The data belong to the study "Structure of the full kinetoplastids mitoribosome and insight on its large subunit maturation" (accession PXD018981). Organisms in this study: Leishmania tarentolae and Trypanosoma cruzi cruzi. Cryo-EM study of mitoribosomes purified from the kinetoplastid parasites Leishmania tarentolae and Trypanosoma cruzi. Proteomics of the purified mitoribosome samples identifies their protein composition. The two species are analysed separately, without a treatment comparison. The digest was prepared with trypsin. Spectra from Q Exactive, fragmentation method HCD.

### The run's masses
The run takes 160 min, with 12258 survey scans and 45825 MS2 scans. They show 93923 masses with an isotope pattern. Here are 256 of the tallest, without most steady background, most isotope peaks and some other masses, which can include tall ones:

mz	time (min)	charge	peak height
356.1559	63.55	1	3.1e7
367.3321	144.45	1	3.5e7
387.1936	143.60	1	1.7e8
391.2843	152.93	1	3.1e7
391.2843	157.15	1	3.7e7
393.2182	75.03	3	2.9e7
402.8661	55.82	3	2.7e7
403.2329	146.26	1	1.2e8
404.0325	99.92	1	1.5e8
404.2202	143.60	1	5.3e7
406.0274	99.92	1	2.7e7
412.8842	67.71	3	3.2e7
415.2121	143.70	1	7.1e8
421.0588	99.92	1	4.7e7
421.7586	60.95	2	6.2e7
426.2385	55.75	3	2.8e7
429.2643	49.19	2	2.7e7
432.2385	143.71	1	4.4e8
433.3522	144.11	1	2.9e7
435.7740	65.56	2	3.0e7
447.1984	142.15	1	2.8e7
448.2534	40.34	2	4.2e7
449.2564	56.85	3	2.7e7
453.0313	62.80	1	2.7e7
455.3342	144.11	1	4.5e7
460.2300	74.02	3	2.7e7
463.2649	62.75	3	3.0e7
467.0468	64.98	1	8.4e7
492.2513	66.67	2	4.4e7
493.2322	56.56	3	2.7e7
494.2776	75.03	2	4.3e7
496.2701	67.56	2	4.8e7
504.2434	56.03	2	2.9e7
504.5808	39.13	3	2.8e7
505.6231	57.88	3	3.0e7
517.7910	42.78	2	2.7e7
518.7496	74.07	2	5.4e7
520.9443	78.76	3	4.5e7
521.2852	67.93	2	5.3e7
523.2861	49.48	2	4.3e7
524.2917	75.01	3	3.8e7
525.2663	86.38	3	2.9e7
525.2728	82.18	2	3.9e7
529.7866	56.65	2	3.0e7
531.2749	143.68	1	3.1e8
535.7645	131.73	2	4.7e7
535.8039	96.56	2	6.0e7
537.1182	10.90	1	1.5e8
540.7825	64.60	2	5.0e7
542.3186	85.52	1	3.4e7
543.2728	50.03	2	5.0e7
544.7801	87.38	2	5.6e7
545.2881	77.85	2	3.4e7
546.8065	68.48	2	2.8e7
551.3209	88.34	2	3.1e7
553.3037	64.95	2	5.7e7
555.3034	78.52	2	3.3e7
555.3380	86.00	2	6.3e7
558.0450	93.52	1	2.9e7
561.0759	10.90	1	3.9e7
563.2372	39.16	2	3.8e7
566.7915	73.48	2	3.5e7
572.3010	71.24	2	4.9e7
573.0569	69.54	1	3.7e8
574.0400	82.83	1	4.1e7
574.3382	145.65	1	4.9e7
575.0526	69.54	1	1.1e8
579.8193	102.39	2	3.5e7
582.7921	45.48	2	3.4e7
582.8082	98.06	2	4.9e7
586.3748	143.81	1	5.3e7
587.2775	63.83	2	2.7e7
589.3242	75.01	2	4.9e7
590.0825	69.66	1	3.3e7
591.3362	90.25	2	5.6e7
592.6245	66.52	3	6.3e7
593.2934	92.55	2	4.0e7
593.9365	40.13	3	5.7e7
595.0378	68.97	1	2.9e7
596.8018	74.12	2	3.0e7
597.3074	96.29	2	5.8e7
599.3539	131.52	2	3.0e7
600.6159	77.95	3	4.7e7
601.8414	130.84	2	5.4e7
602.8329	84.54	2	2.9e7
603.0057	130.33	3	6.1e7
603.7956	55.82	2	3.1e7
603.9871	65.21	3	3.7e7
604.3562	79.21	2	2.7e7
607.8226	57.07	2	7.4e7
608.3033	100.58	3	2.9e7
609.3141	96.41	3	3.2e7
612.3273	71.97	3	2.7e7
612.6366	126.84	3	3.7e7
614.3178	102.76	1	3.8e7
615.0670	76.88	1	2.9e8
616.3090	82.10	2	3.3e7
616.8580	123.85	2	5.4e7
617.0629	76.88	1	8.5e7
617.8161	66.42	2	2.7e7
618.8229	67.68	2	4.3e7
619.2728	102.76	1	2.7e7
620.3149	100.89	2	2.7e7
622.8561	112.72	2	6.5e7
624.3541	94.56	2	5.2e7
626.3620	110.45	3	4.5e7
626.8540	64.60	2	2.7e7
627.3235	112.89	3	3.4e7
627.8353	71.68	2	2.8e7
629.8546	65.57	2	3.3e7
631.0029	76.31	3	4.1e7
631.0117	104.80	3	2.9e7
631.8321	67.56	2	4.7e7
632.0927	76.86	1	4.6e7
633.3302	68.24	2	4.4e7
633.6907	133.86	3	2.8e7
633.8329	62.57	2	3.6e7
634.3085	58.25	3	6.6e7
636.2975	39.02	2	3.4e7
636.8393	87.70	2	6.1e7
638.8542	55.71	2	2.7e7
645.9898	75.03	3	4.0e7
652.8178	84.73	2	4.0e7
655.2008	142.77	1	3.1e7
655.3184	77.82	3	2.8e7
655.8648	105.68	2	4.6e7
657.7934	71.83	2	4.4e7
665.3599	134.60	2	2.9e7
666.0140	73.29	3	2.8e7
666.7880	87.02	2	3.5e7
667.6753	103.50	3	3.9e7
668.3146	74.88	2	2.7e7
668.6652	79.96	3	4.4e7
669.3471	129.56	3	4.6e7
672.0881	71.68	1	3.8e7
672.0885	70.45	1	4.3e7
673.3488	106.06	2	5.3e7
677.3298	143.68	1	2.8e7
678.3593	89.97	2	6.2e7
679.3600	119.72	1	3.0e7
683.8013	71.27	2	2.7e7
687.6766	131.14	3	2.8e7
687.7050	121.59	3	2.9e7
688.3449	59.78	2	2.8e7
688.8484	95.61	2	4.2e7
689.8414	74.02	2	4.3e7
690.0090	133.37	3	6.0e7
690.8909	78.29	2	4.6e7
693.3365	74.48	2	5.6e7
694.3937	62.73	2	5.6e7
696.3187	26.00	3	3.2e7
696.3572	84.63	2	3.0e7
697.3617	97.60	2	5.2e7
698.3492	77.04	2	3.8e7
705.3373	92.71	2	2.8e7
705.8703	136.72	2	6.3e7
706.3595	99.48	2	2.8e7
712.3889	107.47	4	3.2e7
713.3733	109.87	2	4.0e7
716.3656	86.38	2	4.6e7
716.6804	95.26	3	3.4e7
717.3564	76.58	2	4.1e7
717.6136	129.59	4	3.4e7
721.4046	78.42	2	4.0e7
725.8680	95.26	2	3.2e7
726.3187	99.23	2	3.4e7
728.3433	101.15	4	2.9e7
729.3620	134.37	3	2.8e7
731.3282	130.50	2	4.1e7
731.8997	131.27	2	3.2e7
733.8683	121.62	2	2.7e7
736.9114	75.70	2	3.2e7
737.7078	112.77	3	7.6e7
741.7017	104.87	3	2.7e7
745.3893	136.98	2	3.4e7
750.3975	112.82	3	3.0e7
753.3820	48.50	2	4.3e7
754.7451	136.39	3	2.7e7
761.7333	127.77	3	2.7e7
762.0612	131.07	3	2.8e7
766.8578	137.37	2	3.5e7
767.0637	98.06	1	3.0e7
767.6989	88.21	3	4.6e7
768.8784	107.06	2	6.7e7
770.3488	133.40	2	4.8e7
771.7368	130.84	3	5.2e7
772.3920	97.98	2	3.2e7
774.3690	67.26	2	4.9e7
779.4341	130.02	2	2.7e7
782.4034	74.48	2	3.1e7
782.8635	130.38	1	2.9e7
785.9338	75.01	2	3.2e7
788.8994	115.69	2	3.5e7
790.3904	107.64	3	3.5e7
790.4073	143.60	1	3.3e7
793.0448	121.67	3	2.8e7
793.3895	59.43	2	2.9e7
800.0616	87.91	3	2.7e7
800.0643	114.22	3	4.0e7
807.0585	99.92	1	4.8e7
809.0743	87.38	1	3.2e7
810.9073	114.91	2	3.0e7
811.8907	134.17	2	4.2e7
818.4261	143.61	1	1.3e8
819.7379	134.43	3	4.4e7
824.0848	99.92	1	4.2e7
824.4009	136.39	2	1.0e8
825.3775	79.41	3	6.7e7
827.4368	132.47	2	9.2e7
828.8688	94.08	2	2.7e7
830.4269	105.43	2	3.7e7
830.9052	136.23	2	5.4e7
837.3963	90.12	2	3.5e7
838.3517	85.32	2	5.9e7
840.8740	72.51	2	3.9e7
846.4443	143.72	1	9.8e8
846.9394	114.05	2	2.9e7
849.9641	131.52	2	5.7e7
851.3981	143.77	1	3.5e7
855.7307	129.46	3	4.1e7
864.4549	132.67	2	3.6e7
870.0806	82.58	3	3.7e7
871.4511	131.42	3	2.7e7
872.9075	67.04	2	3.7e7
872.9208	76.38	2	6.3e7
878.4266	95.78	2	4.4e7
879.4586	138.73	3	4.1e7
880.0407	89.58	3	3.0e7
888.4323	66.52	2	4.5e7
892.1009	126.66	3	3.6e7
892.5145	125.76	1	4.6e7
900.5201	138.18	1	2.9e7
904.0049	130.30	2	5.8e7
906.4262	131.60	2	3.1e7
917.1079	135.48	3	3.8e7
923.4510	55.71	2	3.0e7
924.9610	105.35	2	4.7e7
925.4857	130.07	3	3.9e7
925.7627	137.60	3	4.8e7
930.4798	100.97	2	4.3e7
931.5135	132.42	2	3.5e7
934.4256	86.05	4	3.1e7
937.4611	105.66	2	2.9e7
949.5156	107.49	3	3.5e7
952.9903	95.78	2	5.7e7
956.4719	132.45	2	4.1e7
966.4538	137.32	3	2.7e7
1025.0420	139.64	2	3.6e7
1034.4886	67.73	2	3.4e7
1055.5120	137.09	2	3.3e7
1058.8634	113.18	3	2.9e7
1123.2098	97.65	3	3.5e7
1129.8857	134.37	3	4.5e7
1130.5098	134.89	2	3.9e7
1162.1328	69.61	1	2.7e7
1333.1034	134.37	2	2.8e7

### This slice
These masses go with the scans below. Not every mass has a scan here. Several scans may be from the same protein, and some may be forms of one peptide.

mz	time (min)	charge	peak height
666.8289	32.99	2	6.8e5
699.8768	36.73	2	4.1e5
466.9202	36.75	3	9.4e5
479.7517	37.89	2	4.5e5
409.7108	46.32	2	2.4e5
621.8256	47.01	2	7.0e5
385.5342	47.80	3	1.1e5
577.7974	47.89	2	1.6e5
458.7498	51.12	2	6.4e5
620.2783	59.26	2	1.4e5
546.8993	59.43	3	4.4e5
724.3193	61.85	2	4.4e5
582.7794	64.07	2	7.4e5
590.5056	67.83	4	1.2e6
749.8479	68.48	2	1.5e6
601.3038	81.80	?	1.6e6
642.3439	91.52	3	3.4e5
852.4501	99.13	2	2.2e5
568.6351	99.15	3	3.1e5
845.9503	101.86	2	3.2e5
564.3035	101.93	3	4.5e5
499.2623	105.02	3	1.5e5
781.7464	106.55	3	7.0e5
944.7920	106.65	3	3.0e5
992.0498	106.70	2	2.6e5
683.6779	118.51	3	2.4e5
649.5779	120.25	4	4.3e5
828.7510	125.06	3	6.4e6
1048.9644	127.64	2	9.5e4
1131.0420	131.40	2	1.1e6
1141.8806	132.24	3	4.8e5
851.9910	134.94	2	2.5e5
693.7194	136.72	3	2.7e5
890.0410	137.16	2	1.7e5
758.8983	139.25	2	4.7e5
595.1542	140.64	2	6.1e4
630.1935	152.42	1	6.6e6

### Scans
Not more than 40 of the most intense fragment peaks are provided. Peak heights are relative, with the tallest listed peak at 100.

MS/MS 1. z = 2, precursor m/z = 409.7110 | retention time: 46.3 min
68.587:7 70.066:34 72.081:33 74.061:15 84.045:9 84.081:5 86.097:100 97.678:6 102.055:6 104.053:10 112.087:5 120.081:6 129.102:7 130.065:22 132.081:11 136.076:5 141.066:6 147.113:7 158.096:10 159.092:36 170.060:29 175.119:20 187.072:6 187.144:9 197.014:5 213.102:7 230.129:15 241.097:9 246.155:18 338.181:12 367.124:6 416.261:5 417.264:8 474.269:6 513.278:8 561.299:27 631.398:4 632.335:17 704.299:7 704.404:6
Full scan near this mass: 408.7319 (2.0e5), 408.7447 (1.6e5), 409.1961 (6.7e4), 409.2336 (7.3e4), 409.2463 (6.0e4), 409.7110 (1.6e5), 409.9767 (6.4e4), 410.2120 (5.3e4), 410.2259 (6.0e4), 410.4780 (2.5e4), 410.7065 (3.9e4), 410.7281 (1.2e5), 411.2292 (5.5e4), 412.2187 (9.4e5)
Peak identities: 175.119: y1+, 246.155: y2+, 474.269: y4+, 561.299: y5+, 632.335: y6+, 230.129: a2+, 72.081: immonium V, 84.045: immonium E-H2O, 102.055: immonium E, 112.087: immonium R-NH3, 159.092: immonium W
Peptide call: WASVEAR
Confidence: almost certain, 99%
Next best: none close
From: ATP-dependent RNA helicase, putative (LtaPh_1710900, A0A640KDJ4)

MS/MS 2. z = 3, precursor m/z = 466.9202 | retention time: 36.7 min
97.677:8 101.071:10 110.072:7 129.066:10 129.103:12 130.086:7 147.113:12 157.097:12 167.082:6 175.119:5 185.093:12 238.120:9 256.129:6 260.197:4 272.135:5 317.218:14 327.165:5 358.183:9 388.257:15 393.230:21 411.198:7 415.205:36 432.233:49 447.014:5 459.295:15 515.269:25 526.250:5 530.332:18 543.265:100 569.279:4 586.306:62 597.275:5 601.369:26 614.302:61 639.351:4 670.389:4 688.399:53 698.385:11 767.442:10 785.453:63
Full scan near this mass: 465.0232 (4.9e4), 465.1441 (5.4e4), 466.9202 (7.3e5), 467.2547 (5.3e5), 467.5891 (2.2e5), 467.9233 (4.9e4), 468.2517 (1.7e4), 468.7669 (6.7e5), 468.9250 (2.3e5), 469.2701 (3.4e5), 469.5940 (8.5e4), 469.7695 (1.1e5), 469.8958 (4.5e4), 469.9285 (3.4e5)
Peak identities: 147.113: y1+, 260.197: y2+, 317.218: y3+, 388.257: y4+, 459.295: y5+, 530.332: y6+, 601.369: y7+, 688.399: y8+, 785.453: y9+, 393.230: y9++, 358.183: b4+, 415.205: b5+, 543.265: b6+, 272.135: b6++, 614.302: b7+, 129.103: y1-H2O+, 130.086: y1-NH3+, 670.389: y8-H2O+, 767.442: y9-H2O+, 597.275: b7-NH3+, 515.269: a6+, 586.306: a7+, 129.066: AG internal, 157.097: PS-CO internal, 167.082: PS-H2O internal, 185.093: PS internal, 238.120: APS-H2O internal, 256.129: APS internal, 327.165: APSA internal, 101.071: immonium Q
Peptide call: RGSGGQAPSAAAAGLK
Confidence: almost certain, 99%
Next best: none close
From: Uncharacterized protein (LtaPh_2413500, A0A640KIU1)

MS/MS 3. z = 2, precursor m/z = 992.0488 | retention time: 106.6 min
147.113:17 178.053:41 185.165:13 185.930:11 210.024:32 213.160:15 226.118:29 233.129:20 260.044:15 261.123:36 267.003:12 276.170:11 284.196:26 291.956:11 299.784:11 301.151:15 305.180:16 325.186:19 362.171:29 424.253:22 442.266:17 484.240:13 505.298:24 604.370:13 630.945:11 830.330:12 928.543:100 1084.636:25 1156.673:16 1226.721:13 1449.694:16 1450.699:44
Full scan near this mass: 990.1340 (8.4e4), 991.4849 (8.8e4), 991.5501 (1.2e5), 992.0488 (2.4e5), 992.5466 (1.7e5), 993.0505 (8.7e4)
Peak identities: 147.113: y1+, 305.180: y3+, 505.298: y5+, 604.370: y6+, 928.543: y9+, 1084.636: y11+, 1226.721: y13+, 213.160: b2+, 284.196: b3+, 442.266: b5+, 424.253: b5-H2O+, 185.165: a2+, 226.118: PQ internal, 301.151: ASAA internal, 325.186: VPQ internal
Peptide call: VLASAAQDAAGVPQVVSISAK as its M+1 isotope
Confidence: almost certain, 98%
Next best: none close
From: ATP-dependent RNA helicase, putative (LtaPh_1710900, A0A640KDJ4)

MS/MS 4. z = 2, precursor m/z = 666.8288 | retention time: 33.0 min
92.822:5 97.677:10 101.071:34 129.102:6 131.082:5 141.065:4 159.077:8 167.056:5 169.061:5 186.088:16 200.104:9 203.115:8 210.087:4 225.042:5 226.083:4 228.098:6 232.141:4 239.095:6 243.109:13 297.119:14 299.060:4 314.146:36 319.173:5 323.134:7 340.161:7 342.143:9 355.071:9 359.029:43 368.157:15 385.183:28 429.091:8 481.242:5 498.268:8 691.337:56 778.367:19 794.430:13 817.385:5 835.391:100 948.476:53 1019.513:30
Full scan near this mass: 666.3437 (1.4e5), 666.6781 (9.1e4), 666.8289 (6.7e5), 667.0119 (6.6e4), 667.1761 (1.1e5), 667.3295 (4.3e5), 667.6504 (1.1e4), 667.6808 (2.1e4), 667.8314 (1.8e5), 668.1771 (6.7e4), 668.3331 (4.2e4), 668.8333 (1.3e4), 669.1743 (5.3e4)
Peak identities: 232.141: y2+, 319.173: y3+, 691.337: y7+, 778.367: y8+, 835.391: y9+, 948.476: y10+, 1019.513: y11+, 186.088: b2+, 314.146: b3+, 385.183: b4+, 498.268: b5+, 817.385: y9-H2O+, 169.061: b2-NH3+, 297.119: b3-NH3+, 368.157: b4-NH3+, 481.242: b5-NH3+, 200.104: QA internal, 243.109: NQ internal, 101.071: immonium Q
Peptide call: ANQALGSPSSTSGR
Confidence: almost certain, 99%
Next best: none close
From: Uncharacterized protein (LtaPh_2413500, A0A640KIU1)

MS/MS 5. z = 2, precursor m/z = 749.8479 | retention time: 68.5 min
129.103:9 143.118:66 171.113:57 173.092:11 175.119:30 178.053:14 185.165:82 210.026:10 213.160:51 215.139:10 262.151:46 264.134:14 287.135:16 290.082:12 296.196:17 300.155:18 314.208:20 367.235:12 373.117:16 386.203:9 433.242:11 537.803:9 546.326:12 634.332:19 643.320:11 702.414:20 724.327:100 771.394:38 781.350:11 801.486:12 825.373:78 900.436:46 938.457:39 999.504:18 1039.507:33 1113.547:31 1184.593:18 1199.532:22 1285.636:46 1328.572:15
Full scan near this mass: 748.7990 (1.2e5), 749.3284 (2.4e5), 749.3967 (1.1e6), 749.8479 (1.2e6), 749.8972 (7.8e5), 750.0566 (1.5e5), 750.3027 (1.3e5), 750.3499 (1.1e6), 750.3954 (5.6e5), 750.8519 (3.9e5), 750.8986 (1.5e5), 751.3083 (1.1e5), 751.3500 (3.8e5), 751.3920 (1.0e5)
Peak identities: 175.119: y1+, 262.151: y2+, 724.327: y6+, 825.373: y7+, 938.457: y8+, 1039.507: y9+, 1199.532: y10+, 1328.572: y11+, 171.113: b2+, 300.155: b3+, 143.118: a2+, 215.139: TI internal, 290.082: EC[Carbamidomethyl] internal
Peptide call: AVEC[Carbamidomethyl]TITPYSDSR
Confidence: almost certain, 99%
Next best: none close
From: Uncharacterized protein (LtaPh_2413500, A0A640KIU1)
Probably mixed in: VITANVEHNTLMR (2+), giving 213.160: b2+, 314.208: b3+, 634.332: y5+, 771.394: y6+, 900.436: y7+, 999.504: y8+, 1113.547: y9+, 1285.636: y11+

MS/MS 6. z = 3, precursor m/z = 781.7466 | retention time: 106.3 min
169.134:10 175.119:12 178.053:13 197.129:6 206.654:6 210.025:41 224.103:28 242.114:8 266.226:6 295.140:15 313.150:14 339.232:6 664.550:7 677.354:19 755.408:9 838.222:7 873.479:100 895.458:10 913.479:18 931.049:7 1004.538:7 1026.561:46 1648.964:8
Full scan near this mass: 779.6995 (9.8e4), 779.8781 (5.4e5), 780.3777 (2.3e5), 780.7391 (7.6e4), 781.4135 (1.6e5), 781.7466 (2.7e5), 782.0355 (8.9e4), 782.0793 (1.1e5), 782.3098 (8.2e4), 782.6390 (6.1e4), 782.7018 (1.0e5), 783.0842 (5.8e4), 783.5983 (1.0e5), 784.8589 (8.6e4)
Peak identities: 175.119: y1+, 677.354: y7+, 873.479: y9+, 755.408: b6+, 913.479: b8+, 1026.561: b9+, 169.134: PV-CO internal, 197.129: PV internal, 224.103: PGS-H2O internal, 242.114: PGS internal, 313.150: PGSA internal
Peptide call: IVEHLYSALPGSAMPVTTTAGAR as its M+1 isotope
Confidence: highly likely, 90%
Next best: none close
From: Uncharacterized protein (LtaPh_2413500, A0A640KIU1)

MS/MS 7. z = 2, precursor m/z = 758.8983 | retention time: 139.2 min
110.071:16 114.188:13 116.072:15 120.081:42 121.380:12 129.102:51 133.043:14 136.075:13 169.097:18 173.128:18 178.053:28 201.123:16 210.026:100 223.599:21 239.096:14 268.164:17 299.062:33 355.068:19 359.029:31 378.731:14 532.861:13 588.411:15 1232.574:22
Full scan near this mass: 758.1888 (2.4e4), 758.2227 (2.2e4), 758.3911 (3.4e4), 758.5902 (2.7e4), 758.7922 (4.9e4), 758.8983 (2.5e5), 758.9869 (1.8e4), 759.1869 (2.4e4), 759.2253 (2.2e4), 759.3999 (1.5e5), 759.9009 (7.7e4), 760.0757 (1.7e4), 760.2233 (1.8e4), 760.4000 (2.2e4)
Peak identities: 1232.574: y11+, 129.102: y1-H2O+
Peptide call: KRM[Oxidation]DSGTRPPLDK
Confidence: about even, 60%
Next best: none close
From: Regulatory subunit of protein kinase a-like protein (LtaPh_3427400, A0A640KRG4), if the peptide is right

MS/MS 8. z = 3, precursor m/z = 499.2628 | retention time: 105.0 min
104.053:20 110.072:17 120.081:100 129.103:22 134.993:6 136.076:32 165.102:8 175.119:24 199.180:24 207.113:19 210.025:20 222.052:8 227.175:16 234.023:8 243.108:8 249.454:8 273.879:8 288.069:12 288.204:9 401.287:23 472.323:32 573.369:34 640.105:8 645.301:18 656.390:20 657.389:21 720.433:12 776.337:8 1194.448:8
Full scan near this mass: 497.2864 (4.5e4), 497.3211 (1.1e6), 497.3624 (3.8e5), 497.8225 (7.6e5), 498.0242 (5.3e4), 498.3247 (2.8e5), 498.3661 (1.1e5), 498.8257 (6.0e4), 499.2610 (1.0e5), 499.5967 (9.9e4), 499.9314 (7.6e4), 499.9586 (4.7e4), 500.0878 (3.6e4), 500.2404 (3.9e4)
Peak identities: -
Peptide call: not identified

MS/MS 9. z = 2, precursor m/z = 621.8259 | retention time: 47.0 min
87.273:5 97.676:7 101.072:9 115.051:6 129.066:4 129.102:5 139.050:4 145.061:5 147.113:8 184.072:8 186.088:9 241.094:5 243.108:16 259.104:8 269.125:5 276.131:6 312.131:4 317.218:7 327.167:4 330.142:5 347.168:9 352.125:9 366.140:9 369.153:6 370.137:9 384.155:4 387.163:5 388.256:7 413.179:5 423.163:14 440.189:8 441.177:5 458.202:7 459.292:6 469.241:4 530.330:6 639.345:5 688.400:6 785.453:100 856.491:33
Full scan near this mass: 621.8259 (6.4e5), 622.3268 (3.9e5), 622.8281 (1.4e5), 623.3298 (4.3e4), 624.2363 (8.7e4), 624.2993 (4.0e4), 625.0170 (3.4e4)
Against scan 2, this peptide measures about 156.10 Da lighter. The peaks in common include that scan's y1+, y3+, y4+, y5+, y6+, y8+ and y9+. Moved by the same mass: that scan's b5+ to 259.104 (b4+ here), b6+ to 387.163 (b5+ here), b7+ to 458.202 (b6+ here).
Peak identities: 147.113: y1+, 317.218: y3+, 388.256: y4+, 459.292: y5+, 530.330: y6+, 688.400: y8+, 785.453: y9+, 856.491: y10+, 145.061: b2+, 259.104: b4+, 387.163: b5+, 458.202: b6+, 129.102: y1-H2O+, 184.072: b3-H2O+, 241.094: b4-H2O+, 369.153: b5-H2O+, 370.137: b5-NH3+, 440.189: b6-H2O+, 441.177: b6-NH3+, 115.051: GG internal, 129.066: AG internal, 186.088: GQ internal, 243.108: GGQ internal, 327.167: APSA internal, 330.142: SGGQ internal, 469.241: PSAAAA internal, 101.072: immonium Q
Peptide call: GSGGQAPSAAAAGLK
Confidence: almost certain, 99%
Next best: none close
From: Uncharacterized protein (LtaPh_2413500, A0A640KIU1)

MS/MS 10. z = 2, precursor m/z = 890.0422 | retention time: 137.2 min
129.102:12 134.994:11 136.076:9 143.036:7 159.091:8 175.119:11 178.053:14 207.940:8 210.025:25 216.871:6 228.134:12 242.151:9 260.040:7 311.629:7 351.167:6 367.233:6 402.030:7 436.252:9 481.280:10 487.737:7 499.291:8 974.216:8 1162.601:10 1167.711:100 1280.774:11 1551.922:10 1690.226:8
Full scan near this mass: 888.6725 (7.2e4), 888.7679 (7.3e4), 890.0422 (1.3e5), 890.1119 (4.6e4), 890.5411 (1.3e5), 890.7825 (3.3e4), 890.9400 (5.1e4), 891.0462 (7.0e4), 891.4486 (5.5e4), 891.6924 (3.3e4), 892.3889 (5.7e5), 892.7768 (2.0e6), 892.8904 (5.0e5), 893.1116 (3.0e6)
Peak identities: 175.119: y1+, 1167.711: y11+, 1280.774: y12+, 1551.922: y15+, 228.134: b2+, 499.291: b5+, 481.280: b5-H2O+
Peptide call: QVASLLPPSTLALVLTR
Confidence: highly likely, 90%
Next best: none close
From: Uncharacterized protein (LtaPh_0106900, A0A640K6Z6)

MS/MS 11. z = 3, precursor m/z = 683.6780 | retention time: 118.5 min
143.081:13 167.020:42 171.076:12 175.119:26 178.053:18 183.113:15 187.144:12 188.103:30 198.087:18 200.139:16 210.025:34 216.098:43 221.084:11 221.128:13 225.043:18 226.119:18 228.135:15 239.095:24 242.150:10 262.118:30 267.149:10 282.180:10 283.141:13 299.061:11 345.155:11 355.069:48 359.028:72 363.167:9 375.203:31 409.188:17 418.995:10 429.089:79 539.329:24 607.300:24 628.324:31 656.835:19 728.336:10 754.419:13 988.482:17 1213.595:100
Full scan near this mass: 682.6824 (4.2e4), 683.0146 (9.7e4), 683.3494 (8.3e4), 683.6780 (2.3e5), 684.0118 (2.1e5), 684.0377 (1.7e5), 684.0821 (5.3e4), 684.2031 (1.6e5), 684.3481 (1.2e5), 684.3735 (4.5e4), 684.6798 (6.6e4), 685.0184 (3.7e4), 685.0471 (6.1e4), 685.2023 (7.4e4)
Peak identities: 175.119: y1+, 988.482: y8+, 1213.595: y10+, 607.300: y10++, 656.835: y11++, 216.098: b2+, 363.167: b3+, 198.087: b2-H2O+, 345.155: b3-H2O+, 188.103: a2+, 283.141: PQG internal, 375.203: FNI internal, 409.188: FFN internal
Peptide call: NTFFNIVPQGHEYVVER
Confidence: highly likely, 90%
Next best: none close
From: Stomatin-like protein (LtaPh_0511200, A0A640KEB3)

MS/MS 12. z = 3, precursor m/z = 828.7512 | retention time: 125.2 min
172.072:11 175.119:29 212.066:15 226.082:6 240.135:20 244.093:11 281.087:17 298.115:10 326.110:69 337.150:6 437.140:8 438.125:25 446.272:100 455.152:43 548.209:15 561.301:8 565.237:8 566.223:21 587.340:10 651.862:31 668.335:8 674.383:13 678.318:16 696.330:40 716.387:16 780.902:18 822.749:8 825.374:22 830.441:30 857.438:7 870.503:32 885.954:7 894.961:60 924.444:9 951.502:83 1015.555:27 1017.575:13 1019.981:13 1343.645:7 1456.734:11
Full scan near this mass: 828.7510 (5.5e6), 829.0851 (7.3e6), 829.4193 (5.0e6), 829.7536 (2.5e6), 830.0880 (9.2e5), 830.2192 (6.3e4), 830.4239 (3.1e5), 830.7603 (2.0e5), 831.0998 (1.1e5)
Peak identities: 175.119: y1+, 446.272: y4+, 587.340: y10++, 651.862: y11++, 716.387: y12++, 1019.981: b18++, 870.503: y8-H2O+, 822.749: prec-H2O+++
Peptide call: EAPSHFAELAEEERDTLLASIR
Confidence: about even, 60%
Next best: none close
From: Uncharacterized protein (Tc00.1047053511815.90, Q4DJ96, Trypanosoma cruzi), if the peptide is right

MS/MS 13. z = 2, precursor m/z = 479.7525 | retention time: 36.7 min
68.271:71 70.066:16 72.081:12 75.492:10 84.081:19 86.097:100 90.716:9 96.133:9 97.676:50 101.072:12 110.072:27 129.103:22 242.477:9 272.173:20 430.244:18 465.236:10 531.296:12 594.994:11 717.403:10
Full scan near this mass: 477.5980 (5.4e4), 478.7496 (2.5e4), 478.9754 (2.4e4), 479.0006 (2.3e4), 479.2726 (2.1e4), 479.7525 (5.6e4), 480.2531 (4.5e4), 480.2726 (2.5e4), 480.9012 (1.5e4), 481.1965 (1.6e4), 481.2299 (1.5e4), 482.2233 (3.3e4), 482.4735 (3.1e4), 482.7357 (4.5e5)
Peak identities: 272.173: y2+, 70.066: immonium P, 84.081: immonium K-NH3
Peptide call: KSTEGSPPR
Confidence: about even, 50%
Next best: none close
From: Uncharacterized protein (C3747_81g22, A0A2V2WLY5, Trypanosoma cruzi), if the peptide is right

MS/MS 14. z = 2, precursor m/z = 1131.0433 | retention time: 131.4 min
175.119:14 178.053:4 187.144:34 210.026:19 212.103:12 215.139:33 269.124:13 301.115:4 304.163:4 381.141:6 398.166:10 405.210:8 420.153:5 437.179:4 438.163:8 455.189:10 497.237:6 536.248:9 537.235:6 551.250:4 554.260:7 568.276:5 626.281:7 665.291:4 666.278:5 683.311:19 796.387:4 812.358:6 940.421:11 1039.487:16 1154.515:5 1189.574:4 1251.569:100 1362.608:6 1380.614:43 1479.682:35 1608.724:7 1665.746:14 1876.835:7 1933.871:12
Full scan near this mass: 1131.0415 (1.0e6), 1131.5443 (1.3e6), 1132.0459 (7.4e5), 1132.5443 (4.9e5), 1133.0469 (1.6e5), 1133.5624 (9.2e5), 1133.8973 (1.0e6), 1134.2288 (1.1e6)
Peak identities: 175.119: y1+, 304.163: y2+, 405.210: y3+, 536.248: y4+, 812.358: y6+, 940.421: y7+, 1039.487: y8+, 1154.515: y9+, 1251.569: y10+, 1380.614: y11+, 1479.682: y12+, 1608.724: y13+, 1665.746: y14+, 1876.835: y16+, 1933.871: y17+, 215.139: b2+, 1362.608: y11-H2O+, 187.144: a2+, 212.103: PN internal, 269.124: GPN internal, 301.115: NGE internal, 398.166: PNGE internal, 497.237: PNGEV internal, 626.281: PNGEVE internal
Peptide call: TIIGPNGEVEPDVQEFMTER
Confidence: almost certain, 99%
Next best: none close
From: Uncharacterized protein (LtaPh_2413500, A0A640KIU1)

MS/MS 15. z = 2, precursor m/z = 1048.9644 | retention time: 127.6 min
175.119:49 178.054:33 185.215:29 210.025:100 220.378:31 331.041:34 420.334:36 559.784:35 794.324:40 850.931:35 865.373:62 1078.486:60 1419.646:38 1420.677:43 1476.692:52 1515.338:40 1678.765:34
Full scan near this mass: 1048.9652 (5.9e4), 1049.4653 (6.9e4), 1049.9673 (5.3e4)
Peak identities: 175.119: y1+, 794.324: y6+, 865.373: y7+, 1078.486: y9+, 1419.646: y12+, 1476.692: y13+
Peptide call: VADGDYGPLMNVAC[Carbamidomethyl]AEVC[Carbamidomethyl]R
Confidence: highly likely, 90%
Next best: none close
From: Uncharacterized protein (LtaPh_0106900, A0A640K6Z6)

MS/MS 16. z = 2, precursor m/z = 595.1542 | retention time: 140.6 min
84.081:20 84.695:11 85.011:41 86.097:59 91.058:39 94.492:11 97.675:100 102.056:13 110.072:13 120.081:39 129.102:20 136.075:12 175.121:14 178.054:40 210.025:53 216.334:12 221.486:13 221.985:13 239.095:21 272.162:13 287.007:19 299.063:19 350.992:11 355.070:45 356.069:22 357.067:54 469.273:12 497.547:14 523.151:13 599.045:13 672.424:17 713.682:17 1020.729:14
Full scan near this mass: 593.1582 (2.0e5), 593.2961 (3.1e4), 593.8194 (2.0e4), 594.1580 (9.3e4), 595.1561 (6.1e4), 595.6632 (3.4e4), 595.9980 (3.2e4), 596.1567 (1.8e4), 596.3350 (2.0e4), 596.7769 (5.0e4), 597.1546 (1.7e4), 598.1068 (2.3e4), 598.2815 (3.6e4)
Peak identities: -
Peptide call: unassigned

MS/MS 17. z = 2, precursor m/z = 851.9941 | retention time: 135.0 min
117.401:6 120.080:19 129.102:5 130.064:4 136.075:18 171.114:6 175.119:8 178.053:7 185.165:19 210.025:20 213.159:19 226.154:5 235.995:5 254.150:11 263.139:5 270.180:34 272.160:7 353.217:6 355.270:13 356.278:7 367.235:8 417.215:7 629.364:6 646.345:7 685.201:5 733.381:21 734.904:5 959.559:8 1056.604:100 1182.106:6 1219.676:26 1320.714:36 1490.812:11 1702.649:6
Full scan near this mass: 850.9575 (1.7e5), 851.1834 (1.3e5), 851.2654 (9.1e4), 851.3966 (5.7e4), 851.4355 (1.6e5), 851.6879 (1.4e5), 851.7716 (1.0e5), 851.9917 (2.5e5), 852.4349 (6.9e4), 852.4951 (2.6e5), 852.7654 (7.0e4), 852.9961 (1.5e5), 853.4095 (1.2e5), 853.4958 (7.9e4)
Peak identities: 175.119: y1+, 646.345: y6+, 733.381: y7+, 959.559: y9+, 1056.604: y10+, 1219.676: y11+, 1320.714: y12+, 1490.812: y14+, 213.159: b2+, 270.180: b3+, 629.364: b6-H2O+, 185.165: a2+, 171.114: LG internal, 254.150: GLT-H2O internal, 272.160: GLT internal, 136.075: immonium Y
Peptide call: VLGLTYPLISTAELGR
Confidence: almost certain, 99%
Next best: none close
From: ATP-dependent RNA helicase, putative (LtaPh_1710900, A0A640KDJ4)

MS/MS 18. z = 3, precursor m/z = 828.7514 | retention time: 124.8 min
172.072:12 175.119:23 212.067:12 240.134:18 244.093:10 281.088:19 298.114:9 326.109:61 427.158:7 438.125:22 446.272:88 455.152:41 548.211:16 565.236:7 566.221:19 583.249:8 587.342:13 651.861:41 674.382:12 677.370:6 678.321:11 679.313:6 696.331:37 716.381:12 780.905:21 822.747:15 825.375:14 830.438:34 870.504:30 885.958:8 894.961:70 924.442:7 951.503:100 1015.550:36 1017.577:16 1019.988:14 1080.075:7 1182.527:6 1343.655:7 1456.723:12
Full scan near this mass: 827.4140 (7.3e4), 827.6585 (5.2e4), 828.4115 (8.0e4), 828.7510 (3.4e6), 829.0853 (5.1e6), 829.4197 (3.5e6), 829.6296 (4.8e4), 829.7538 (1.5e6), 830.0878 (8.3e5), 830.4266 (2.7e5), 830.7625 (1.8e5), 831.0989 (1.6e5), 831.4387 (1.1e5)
Peak identities: 175.119: y1+, 446.272: y4+, 587.342: y10++, 651.861: y11++, 716.381: y12++, 1182.527: b11+, 1019.988: b18++, 870.504: y8-H2O+, 822.747: prec-H2O+++
Peptide call: EAPSHFAELAEEERDTLLASIR
Confidence: about even, 60%
Next best: none close
From: Uncharacterized protein (Tc00.1047053511815.90, Q4DJ96, Trypanosoma cruzi), if the peptide is right

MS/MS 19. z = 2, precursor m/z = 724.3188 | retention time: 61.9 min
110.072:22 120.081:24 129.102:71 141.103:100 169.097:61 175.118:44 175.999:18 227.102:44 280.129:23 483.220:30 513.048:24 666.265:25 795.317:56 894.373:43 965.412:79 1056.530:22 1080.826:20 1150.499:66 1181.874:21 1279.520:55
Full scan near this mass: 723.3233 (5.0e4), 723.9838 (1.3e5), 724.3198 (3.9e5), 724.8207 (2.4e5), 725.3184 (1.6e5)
Peak identities: 175.118: y1+, 666.265: y5+, 795.317: y6+, 894.373: y7+, 965.412: y8+, 1150.499: y10+, 1279.520: y11+, 169.097: b2+, 483.220: b5+, 280.129: b3-H2O+, 141.103: a2+, 227.102: PE internal
Peptide call: APEGQAVEEC[Carbamidomethyl]MAR
Confidence: almost certain, 99%
Next best: none close
From: ATP-dependent RNA helicase, putative (LtaPh_1710900, A0A640KDJ4)

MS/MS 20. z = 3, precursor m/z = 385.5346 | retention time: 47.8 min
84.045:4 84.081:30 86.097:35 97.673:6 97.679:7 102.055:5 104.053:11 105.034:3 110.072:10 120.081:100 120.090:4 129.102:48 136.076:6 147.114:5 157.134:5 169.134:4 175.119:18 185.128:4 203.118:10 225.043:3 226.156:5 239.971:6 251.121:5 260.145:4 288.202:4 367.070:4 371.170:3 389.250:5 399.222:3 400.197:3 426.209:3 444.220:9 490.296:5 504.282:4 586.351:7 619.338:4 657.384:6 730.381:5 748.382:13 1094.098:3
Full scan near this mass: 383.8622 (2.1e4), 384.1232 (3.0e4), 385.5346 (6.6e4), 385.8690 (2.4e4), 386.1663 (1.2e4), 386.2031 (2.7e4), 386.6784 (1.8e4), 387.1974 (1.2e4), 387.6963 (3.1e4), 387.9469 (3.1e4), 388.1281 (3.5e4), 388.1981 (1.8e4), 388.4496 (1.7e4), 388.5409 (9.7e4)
Peak identities: 175.119: y1+, 288.202: y2+, 389.250: y3+, 490.296: y4+, 619.338: y5+, 748.382: y6+, 251.121: a2+, 84.045: immonium E-H2O, 84.081: immonium K-NH3, 86.097: immonium L/I, 102.055: immonium E, 104.053: immonium M, 120.081: immonium F
Peptide call: FMKEETTIR
Confidence: almost certain, 98%
Next best: none close
From: Uncharacterized protein (LtaPh_2413500, A0A640KIU1)

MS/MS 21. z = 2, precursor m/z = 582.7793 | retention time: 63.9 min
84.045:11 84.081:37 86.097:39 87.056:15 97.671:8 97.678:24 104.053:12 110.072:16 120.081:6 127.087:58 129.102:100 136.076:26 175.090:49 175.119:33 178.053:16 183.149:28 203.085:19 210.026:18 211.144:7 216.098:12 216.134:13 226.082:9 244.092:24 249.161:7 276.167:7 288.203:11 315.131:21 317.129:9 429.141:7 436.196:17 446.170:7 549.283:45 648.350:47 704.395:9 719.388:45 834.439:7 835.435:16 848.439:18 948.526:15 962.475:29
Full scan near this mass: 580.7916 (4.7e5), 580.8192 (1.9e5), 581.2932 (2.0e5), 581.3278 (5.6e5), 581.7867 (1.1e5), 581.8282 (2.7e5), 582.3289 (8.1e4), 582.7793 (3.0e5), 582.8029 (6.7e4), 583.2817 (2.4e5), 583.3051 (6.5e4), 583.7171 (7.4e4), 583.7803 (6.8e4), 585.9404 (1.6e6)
Peak identities: 175.119: y1+, 276.167: y2+, 436.196: y3+, 549.283: y4+, 648.350: y5+, 719.388: y6+, 848.439: y7+, 962.475: y8+, 203.085: b2+, 317.129: b3+, 446.170: b4+, 429.141: b4-NH3+, 175.090: a2+, 216.098: NE-CO internal, 226.082: NE-H2O internal, 244.092: NE internal, 315.131: NEA internal, 84.045: immonium E-H2O, 86.097: immonium L/I, 87.056: immonium N, 104.053: immonium M
Peptide call: AMNEAVLC[Carbamidomethyl]TR
Confidence: almost certain, 99%
Next best: none close
From: ATP-dependent RNA helicase, putative (LtaPh_1710900, A0A640KDJ4)

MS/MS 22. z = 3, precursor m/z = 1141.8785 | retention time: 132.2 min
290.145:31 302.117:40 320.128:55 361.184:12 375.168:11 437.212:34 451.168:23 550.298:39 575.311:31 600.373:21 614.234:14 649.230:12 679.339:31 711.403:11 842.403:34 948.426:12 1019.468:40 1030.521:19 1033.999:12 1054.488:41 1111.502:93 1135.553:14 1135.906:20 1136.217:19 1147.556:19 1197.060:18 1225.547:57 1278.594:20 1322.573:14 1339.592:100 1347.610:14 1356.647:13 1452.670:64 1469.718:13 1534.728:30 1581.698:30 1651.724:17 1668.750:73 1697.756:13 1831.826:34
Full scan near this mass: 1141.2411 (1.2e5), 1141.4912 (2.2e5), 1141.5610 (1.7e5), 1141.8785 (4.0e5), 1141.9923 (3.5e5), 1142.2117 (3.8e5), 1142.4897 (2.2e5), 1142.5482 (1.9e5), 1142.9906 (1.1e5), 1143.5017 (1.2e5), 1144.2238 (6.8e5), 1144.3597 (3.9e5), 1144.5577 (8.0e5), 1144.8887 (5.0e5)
Peak identities: -
Peptide call: unidentified
Seems to contain ions of: TSMMYSELNNGPDYELFDR (2+), giving 290.145: y2+, 320.128: b3+, 437.212: y3+, 451.168: b4+, 550.298: y4+, 614.234: b5+, 679.339: y5+, 842.403: y6+, 1054.488: y8+, 1111.502: y9+, 1225.547: y10+, 1339.592: y11+, 1452.670: y12+, 1668.750: y14+

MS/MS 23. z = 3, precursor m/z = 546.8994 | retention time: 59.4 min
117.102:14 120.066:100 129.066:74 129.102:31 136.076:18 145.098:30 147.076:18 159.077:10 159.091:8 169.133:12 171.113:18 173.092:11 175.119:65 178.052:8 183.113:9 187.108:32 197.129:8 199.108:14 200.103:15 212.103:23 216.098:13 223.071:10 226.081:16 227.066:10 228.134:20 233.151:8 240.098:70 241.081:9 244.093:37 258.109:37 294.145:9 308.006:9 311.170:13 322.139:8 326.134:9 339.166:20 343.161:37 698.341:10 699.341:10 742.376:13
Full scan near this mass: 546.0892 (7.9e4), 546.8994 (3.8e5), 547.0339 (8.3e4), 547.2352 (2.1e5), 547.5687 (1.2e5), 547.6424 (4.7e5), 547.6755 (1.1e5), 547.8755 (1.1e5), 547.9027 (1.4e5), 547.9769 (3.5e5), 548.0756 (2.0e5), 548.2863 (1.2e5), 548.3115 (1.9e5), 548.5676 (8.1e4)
Peak identities: -
Peptide call: unknown

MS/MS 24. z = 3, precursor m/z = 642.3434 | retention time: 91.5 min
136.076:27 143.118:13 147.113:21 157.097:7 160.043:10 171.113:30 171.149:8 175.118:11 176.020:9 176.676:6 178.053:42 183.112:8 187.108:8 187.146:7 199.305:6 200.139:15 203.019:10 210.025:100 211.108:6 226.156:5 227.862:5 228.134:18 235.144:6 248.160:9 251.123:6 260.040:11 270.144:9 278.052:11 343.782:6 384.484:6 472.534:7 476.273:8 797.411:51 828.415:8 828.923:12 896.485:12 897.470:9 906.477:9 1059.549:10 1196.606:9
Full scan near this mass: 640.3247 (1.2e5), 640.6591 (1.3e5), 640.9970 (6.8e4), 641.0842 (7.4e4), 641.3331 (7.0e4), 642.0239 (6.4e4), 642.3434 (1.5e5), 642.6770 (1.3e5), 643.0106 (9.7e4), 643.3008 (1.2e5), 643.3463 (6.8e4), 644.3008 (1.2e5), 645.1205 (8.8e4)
Peak identities: 147.113: y1+, 248.160: y2+, 476.273: y4+, 797.411: y7+, 896.485: y8+, 1059.549: y9+, 1196.606: y10+, 828.415: y15++, 906.477: y17++, 171.113: b2+, 897.470: y17-H2O++, 143.118: a2+, 136.076: immonium Y, 828.923: y15++ M+1
Peptide call: LGVSSLATHYVPHSDLTK
Confidence: almost certain, 99%
Next best: none close
From: ATP-dependent RNA helicase, putative (LtaPh_1710900, A0A640KDJ4)

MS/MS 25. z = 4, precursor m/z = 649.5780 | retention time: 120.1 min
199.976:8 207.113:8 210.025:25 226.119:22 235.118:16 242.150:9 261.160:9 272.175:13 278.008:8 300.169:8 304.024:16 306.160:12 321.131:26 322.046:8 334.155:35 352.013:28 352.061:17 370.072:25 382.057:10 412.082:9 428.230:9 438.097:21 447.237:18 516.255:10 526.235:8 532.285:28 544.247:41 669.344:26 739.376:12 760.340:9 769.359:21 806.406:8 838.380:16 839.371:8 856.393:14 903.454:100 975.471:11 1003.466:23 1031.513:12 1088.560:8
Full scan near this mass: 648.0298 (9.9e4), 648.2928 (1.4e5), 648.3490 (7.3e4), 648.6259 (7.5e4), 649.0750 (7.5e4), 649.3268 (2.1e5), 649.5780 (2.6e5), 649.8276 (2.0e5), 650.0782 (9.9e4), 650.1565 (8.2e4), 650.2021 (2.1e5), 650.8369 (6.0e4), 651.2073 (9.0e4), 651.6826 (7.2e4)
Peak identities: 532.285: y6+, 669.344: y7+, 806.406: y8+, 903.454: y9+, 1031.513: y10+, 516.255: y10++, 739.376: y13++, 544.247: b5+, 769.359: b7+, 856.393: b8+, 1003.466: b9+, 300.169: y3-NH3+, 526.235: b5-H2O+, 838.380: b8-H2O+, 839.371: b8-NH3+, 975.471: a9+, 226.119: PQ internal, 235.118: PH internal, 242.150: LQ internal, 261.160: FL internal, 306.160: FW-CO internal, 334.155: FW internal, 428.230: WLQ internal, 447.237: LFW internal
Peptide call: GRDNTPQSFLFWLQPHHGSAAAR as its M+2 isotope
Confidence: highly likely, 90%
Next best: none close
From: Uncharacterized protein (LtaPh_2413500, A0A640KIU1)

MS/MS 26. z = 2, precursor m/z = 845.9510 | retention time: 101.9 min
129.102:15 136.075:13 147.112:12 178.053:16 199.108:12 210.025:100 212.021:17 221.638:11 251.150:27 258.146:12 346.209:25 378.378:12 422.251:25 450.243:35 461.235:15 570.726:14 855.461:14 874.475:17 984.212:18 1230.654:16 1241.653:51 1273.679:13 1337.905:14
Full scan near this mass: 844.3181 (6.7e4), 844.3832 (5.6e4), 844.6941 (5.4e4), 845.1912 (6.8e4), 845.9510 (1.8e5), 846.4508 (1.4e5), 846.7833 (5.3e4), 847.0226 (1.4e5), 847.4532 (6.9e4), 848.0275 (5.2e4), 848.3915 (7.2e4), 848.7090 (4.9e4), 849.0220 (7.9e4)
Peak identities: 147.112: y1+, 346.209: y3+, 461.235: y4+, 1241.653: y11+, 450.243: b5+, 874.475: b9+, 1230.654: b12+, 129.102: y1-H2O+, 258.146: y2-NH3+, 422.251: a5+
Peptide call: LAGAHPDVLWGIDAQK
Confidence: highly likely, 90%
Next best: none close
From: Uncharacterized protein (LtaPh_2413500, A0A640KIU1)

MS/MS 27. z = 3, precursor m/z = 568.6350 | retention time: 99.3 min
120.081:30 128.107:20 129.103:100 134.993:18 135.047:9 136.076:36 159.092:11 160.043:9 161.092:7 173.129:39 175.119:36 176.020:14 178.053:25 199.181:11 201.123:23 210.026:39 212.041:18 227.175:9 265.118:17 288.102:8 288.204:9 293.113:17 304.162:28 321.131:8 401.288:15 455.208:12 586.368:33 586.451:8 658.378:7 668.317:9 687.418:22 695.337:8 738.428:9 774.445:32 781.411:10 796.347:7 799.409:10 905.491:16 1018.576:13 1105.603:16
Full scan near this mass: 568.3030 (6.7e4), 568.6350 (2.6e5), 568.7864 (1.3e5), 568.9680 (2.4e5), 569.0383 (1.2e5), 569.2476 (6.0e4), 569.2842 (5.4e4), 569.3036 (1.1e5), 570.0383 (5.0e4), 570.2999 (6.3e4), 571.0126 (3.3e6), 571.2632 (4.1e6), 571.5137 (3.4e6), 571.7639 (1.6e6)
Peak identities: 175.119: y1+, 288.204: y2+, 401.288: y3+, 586.368: y5+, 687.418: y6+, 774.445: y7+, 905.491: y8+, 1018.576: y9+, 1105.603: y10+, 201.123: b2+, 799.409: b7+, 668.317: b6-H2O+, 173.129: a2+, 199.181: IL-CO internal, 227.175: IL internal, 120.081: immonium F
Peptide call: VTFNHSIMSTGQILR
Confidence: almost certain, 99%
Next best: none close
From: Uncharacterized protein (LtaPh_2413500, A0A640KIU1)

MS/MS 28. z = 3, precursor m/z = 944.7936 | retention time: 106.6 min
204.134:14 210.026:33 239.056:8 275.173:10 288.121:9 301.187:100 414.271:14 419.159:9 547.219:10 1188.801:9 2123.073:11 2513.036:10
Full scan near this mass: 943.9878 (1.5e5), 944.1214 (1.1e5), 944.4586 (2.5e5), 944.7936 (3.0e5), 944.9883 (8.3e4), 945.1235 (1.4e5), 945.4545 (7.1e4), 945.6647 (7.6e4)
Peak identities: 204.134: y2+, 301.187: y3+, 414.271: y4+, 288.121: b3+, 419.159: b4+, 547.219: b5+
Peptide call: ASEMQQQNQQEEEVSAAQSTVLLPGK as its M+2 isotope
Confidence: about even, 60%
Next best: none close
From: ATP-dependent RNA helicase, putative (LtaPh_1710900, A0A640KDJ4), if the peptide is right

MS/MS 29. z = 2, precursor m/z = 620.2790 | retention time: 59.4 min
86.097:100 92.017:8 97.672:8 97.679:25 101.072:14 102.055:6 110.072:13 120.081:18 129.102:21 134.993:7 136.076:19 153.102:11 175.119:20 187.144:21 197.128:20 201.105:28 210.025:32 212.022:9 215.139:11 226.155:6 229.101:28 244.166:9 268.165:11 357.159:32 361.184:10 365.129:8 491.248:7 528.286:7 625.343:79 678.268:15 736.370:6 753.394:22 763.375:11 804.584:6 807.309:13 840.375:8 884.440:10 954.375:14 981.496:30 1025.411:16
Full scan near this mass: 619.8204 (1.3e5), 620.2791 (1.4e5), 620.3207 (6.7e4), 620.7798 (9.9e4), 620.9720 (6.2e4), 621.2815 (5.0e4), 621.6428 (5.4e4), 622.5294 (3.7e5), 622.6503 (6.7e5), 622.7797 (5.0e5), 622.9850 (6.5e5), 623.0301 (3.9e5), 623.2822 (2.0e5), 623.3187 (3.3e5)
Peak identities: 175.119: y1+, 361.184: y3+, 678.268: y6+, 807.309: y7+, 954.375: y8+, 1025.411: y9+, 215.139: b2+, 197.128: b2-H2O+, 268.165: b3-H2O+, 187.144: a2+, 86.097: immonium L/I, 102.055: immonium E, 120.081: immonium F
Peptide call: LTAFESDDGER
Confidence: almost certain, 99%
Next best: none close
From: ATP-dependent RNA helicase, putative (LtaPh_1710900, A0A640KDJ4)
Probably mixed in: SGIPMQPPQQR (2+), giving 528.286: y4+, 625.343: y5+, 753.394: y6+, 884.440: y7+, 981.496: y8+

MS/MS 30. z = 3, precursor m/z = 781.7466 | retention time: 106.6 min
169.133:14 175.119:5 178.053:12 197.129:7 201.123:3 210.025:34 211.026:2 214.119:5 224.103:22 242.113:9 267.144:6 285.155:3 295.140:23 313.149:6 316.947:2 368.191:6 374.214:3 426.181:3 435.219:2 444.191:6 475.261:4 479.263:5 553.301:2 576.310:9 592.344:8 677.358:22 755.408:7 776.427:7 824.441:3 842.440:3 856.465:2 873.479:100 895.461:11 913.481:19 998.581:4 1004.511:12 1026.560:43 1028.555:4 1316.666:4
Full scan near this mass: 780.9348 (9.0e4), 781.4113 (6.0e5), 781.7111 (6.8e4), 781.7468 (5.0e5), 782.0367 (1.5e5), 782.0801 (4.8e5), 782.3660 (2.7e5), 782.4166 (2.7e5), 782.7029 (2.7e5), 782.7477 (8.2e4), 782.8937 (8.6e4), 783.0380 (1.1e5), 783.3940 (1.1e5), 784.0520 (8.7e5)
Peak identities: 175.119: y1+, 374.214: y4+, 475.261: y5+, 576.310: y6+, 677.358: y7+, 776.427: y8+, 873.479: y9+, 1004.511: y10+, 1316.666: y14+, 479.263: b4+, 592.344: b5+, 755.408: b6+, 842.440: b7+, 913.481: b8+, 1026.560: b9+, 895.461: b8-H2O+, 553.301: b10-H2O++, 169.133: PV-CO internal, 197.129: PV internal, 201.123: VT internal, 224.103: PGS-H2O internal, 242.113: PGS internal, 313.149: PGSA internal, 444.191: PGSAM internal
Peptide call: IVEHLYSALPGSAMPVTTTAGAR as its M+1 isotope
Confidence: almost certain, 99%
Next best: none close
From: Uncharacterized protein (LtaPh_2413500, A0A640KIU1)

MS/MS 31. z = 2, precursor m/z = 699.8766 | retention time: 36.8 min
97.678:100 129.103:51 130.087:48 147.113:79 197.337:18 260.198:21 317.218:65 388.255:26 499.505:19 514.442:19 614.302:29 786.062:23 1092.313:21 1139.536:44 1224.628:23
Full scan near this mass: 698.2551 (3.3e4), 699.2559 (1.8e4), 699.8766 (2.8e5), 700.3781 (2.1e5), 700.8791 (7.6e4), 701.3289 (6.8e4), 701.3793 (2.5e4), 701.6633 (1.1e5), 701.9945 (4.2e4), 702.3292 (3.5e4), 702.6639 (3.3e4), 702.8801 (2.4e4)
The same neutral mass as scan 2, at another charge and at about the same time. The peaks in common include that scan's b7+, y1+, y2+, y3+ and y4+.
Peak identities: 147.113: y1+, 260.198: y2+, 317.218: y3+, 388.255: y4+, 614.302: b7+, 129.103: y1-H2O+, 130.087: y1-NH3+, 1224.628: y15-H2O+
Peptide call: RGSGGQAPSAAAAGLK
Confidence: highly likely, 90%
Next best: none close
From: Uncharacterized protein (LtaPh_2413500, A0A640KIU1)

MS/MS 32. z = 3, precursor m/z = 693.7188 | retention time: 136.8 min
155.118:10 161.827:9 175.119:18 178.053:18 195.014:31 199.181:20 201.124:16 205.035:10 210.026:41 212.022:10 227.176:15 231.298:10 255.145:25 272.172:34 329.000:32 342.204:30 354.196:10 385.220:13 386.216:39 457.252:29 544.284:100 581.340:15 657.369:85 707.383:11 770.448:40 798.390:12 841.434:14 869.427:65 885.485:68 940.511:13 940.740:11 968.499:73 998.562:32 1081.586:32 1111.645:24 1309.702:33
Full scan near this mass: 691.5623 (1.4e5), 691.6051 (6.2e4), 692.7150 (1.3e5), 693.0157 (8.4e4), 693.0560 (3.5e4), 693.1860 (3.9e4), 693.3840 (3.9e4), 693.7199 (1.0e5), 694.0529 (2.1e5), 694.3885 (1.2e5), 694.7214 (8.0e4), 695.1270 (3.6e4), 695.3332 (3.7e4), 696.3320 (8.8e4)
Peak identities: 175.119: y1+, 272.172: y2+, 386.216: y3+, 457.252: y4+, 544.284: y5+, 657.369: y6+, 770.448: y7+, 885.485: y8+, 998.562: y9+, 1111.645: y10+, 385.220: b3+, 581.340: b5+, 798.390: b7+, 869.427: b8+, 968.499: b9+, 1081.586: b10+, 1309.702: b12+, 255.145: y2-NH3+, 841.434: a8+, 199.181: LL-CO internal, 201.124: LS internal, 227.176: LL internal, 342.204: LLD internal
Peptide call: RIDPVGC[Carbamidomethyl]AVLLDLLSANPR
Confidence: almost certain, 99%
Next best: none close
From: Uncharacterized protein (LtaPh_0106900, A0A640K6Z6)

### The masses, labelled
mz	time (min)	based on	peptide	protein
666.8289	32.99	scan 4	ANQALGSPSSTSGR	Uncharacterized protein (A0A640KIU1)
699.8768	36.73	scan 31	RGSGGQAPSAAAAGLK	Uncharacterized protein (A0A640KIU1)
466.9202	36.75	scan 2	RGSGGQAPSAAAAGLK	Uncharacterized protein (A0A640KIU1)
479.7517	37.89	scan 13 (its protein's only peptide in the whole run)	KSTEGSPPR (uncertain)	Uncharacterized protein (A0A2V2WLY5), if the peptide is right (rests on one peptide)
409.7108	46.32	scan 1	WASVEAR	ATP-dependent RNA helicase, putative (A0A640KDJ4)
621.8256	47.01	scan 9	GSGGQAPSAAAAGLK	Uncharacterized protein (A0A640KIU1)
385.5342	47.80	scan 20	FMKEETTIR	Uncharacterized protein (A0A640KIU1)
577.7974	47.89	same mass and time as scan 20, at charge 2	FMKEETTIR	Uncharacterized protein (A0A640KIU1)
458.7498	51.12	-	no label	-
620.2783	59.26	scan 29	LTAFESDDGER	ATP-dependent RNA helicase, putative (A0A640KDJ4)
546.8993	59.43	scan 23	no label	-
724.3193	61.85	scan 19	APEGQAVEEC[Carbamidomethyl]MAR	ATP-dependent RNA helicase, putative (A0A640KDJ4)
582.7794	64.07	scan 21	AMNEAVLC[Carbamidomethyl]TR	ATP-dependent RNA helicase, putative (A0A640KDJ4)
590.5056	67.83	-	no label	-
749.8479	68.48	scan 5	AVEC[Carbamidomethyl]TITPYSDSR	Uncharacterized protein (A0A640KIU1)
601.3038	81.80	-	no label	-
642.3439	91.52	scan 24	LGVSSLATHYVPHSDLTK	ATP-dependent RNA helicase, putative (A0A640KDJ4)
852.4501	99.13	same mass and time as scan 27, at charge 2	VTFNHSIMSTGQILR	Uncharacterized protein (A0A640KIU1)
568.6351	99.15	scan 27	VTFNHSIMSTGQILR	Uncharacterized protein (A0A640KIU1)
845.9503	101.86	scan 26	LAGAHPDVLWGIDAQK	Uncharacterized protein (A0A640KIU1)
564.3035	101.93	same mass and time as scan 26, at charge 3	LAGAHPDVLWGIDAQK	Uncharacterized protein (A0A640KIU1)
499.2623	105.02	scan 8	no label	-
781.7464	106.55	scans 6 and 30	IVEHLYSALPGSAMPVTTTAGAR as its M+1 isotope	Uncharacterized protein (A0A640KIU1)
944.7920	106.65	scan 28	ASEMQQQNQQEEEVSAAQSTVLLPGK as its M+2 isotope (uncertain)	ATP-dependent RNA helicase, putative (A0A640KDJ4), if the peptide is right
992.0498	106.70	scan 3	VLASAAQDAAGVPQVVSISAK as its M+1 isotope	ATP-dependent RNA helicase, putative (A0A640KDJ4)
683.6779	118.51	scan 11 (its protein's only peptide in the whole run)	NTFFNIVPQGHEYVVER	Stomatin-like protein (A0A640KEB3) (rests on one peptide)
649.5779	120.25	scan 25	GRDNTPQSFLFWLQPHHGSAAAR as its M+2 isotope	Uncharacterized protein (A0A640KIU1)
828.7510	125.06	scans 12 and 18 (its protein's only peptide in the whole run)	EAPSHFAELAEEERDTLLASIR (uncertain)	Uncharacterized protein (Q4DJ96), if the peptide is right (rests on one peptide)
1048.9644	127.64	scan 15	VADGDYGPLMNVAC[Carbamidomethyl]AEVC[Carbamidomethyl]R	Uncharacterized protein (A0A640K6Z6)
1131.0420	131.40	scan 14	TIIGPNGEVEPDVQEFMTER	Uncharacterized protein (A0A640KIU1)
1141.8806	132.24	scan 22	no label	-
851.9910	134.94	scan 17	VLGLTYPLISTAELGR	ATP-dependent RNA helicase, putative (A0A640KDJ4)
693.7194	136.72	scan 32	RIDPVGC[Carbamidomethyl]AVLLDLLSANPR	Uncharacterized protein (A0A640K6Z6)
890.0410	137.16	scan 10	QVASLLPPSTLALVLTR	Uncharacterized protein (A0A640K6Z6)
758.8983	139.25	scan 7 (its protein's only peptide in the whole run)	KRM[Oxidation]DSGTRPPLDK (uncertain)	Regulatory subunit of protein kinase a-like protein (A0A640KRG4), if the peptide is right (rests on one peptide)
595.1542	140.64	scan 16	no label	-
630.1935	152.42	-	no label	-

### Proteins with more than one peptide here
- Scans 1, 3, 17, 19, 21, 24 and 29: 7 peptides of ATP-dependent RNA helicase, putative (LtaPh_1710900, A0A640KDJ4). These scans cover residues 7-24, 1526-1538, 1555-1570, 1735-1745, 1764-1773, 2142-2148 and 2191-2211 of its 2367 residues. Scan 28 may belong here too.
- Scans 2, 4, 5, 6, 9, 14, 20, 25, 26, 27, 30 and 31: 10 peptides of Uncharacterized protein (LtaPh_2413500, A0A640KIU1). These scans cover residues 22-37, 56-121, 237-256, 396-404, 425-447 and 460-474 of its 607 residues.
- Scans 10, 15 and 32: 3 peptides of Uncharacterized protein (LtaPh_0106900, A0A640K6Z6). These scans cover residues 443-459, 684-702 and 977-995 of its 1600 residues.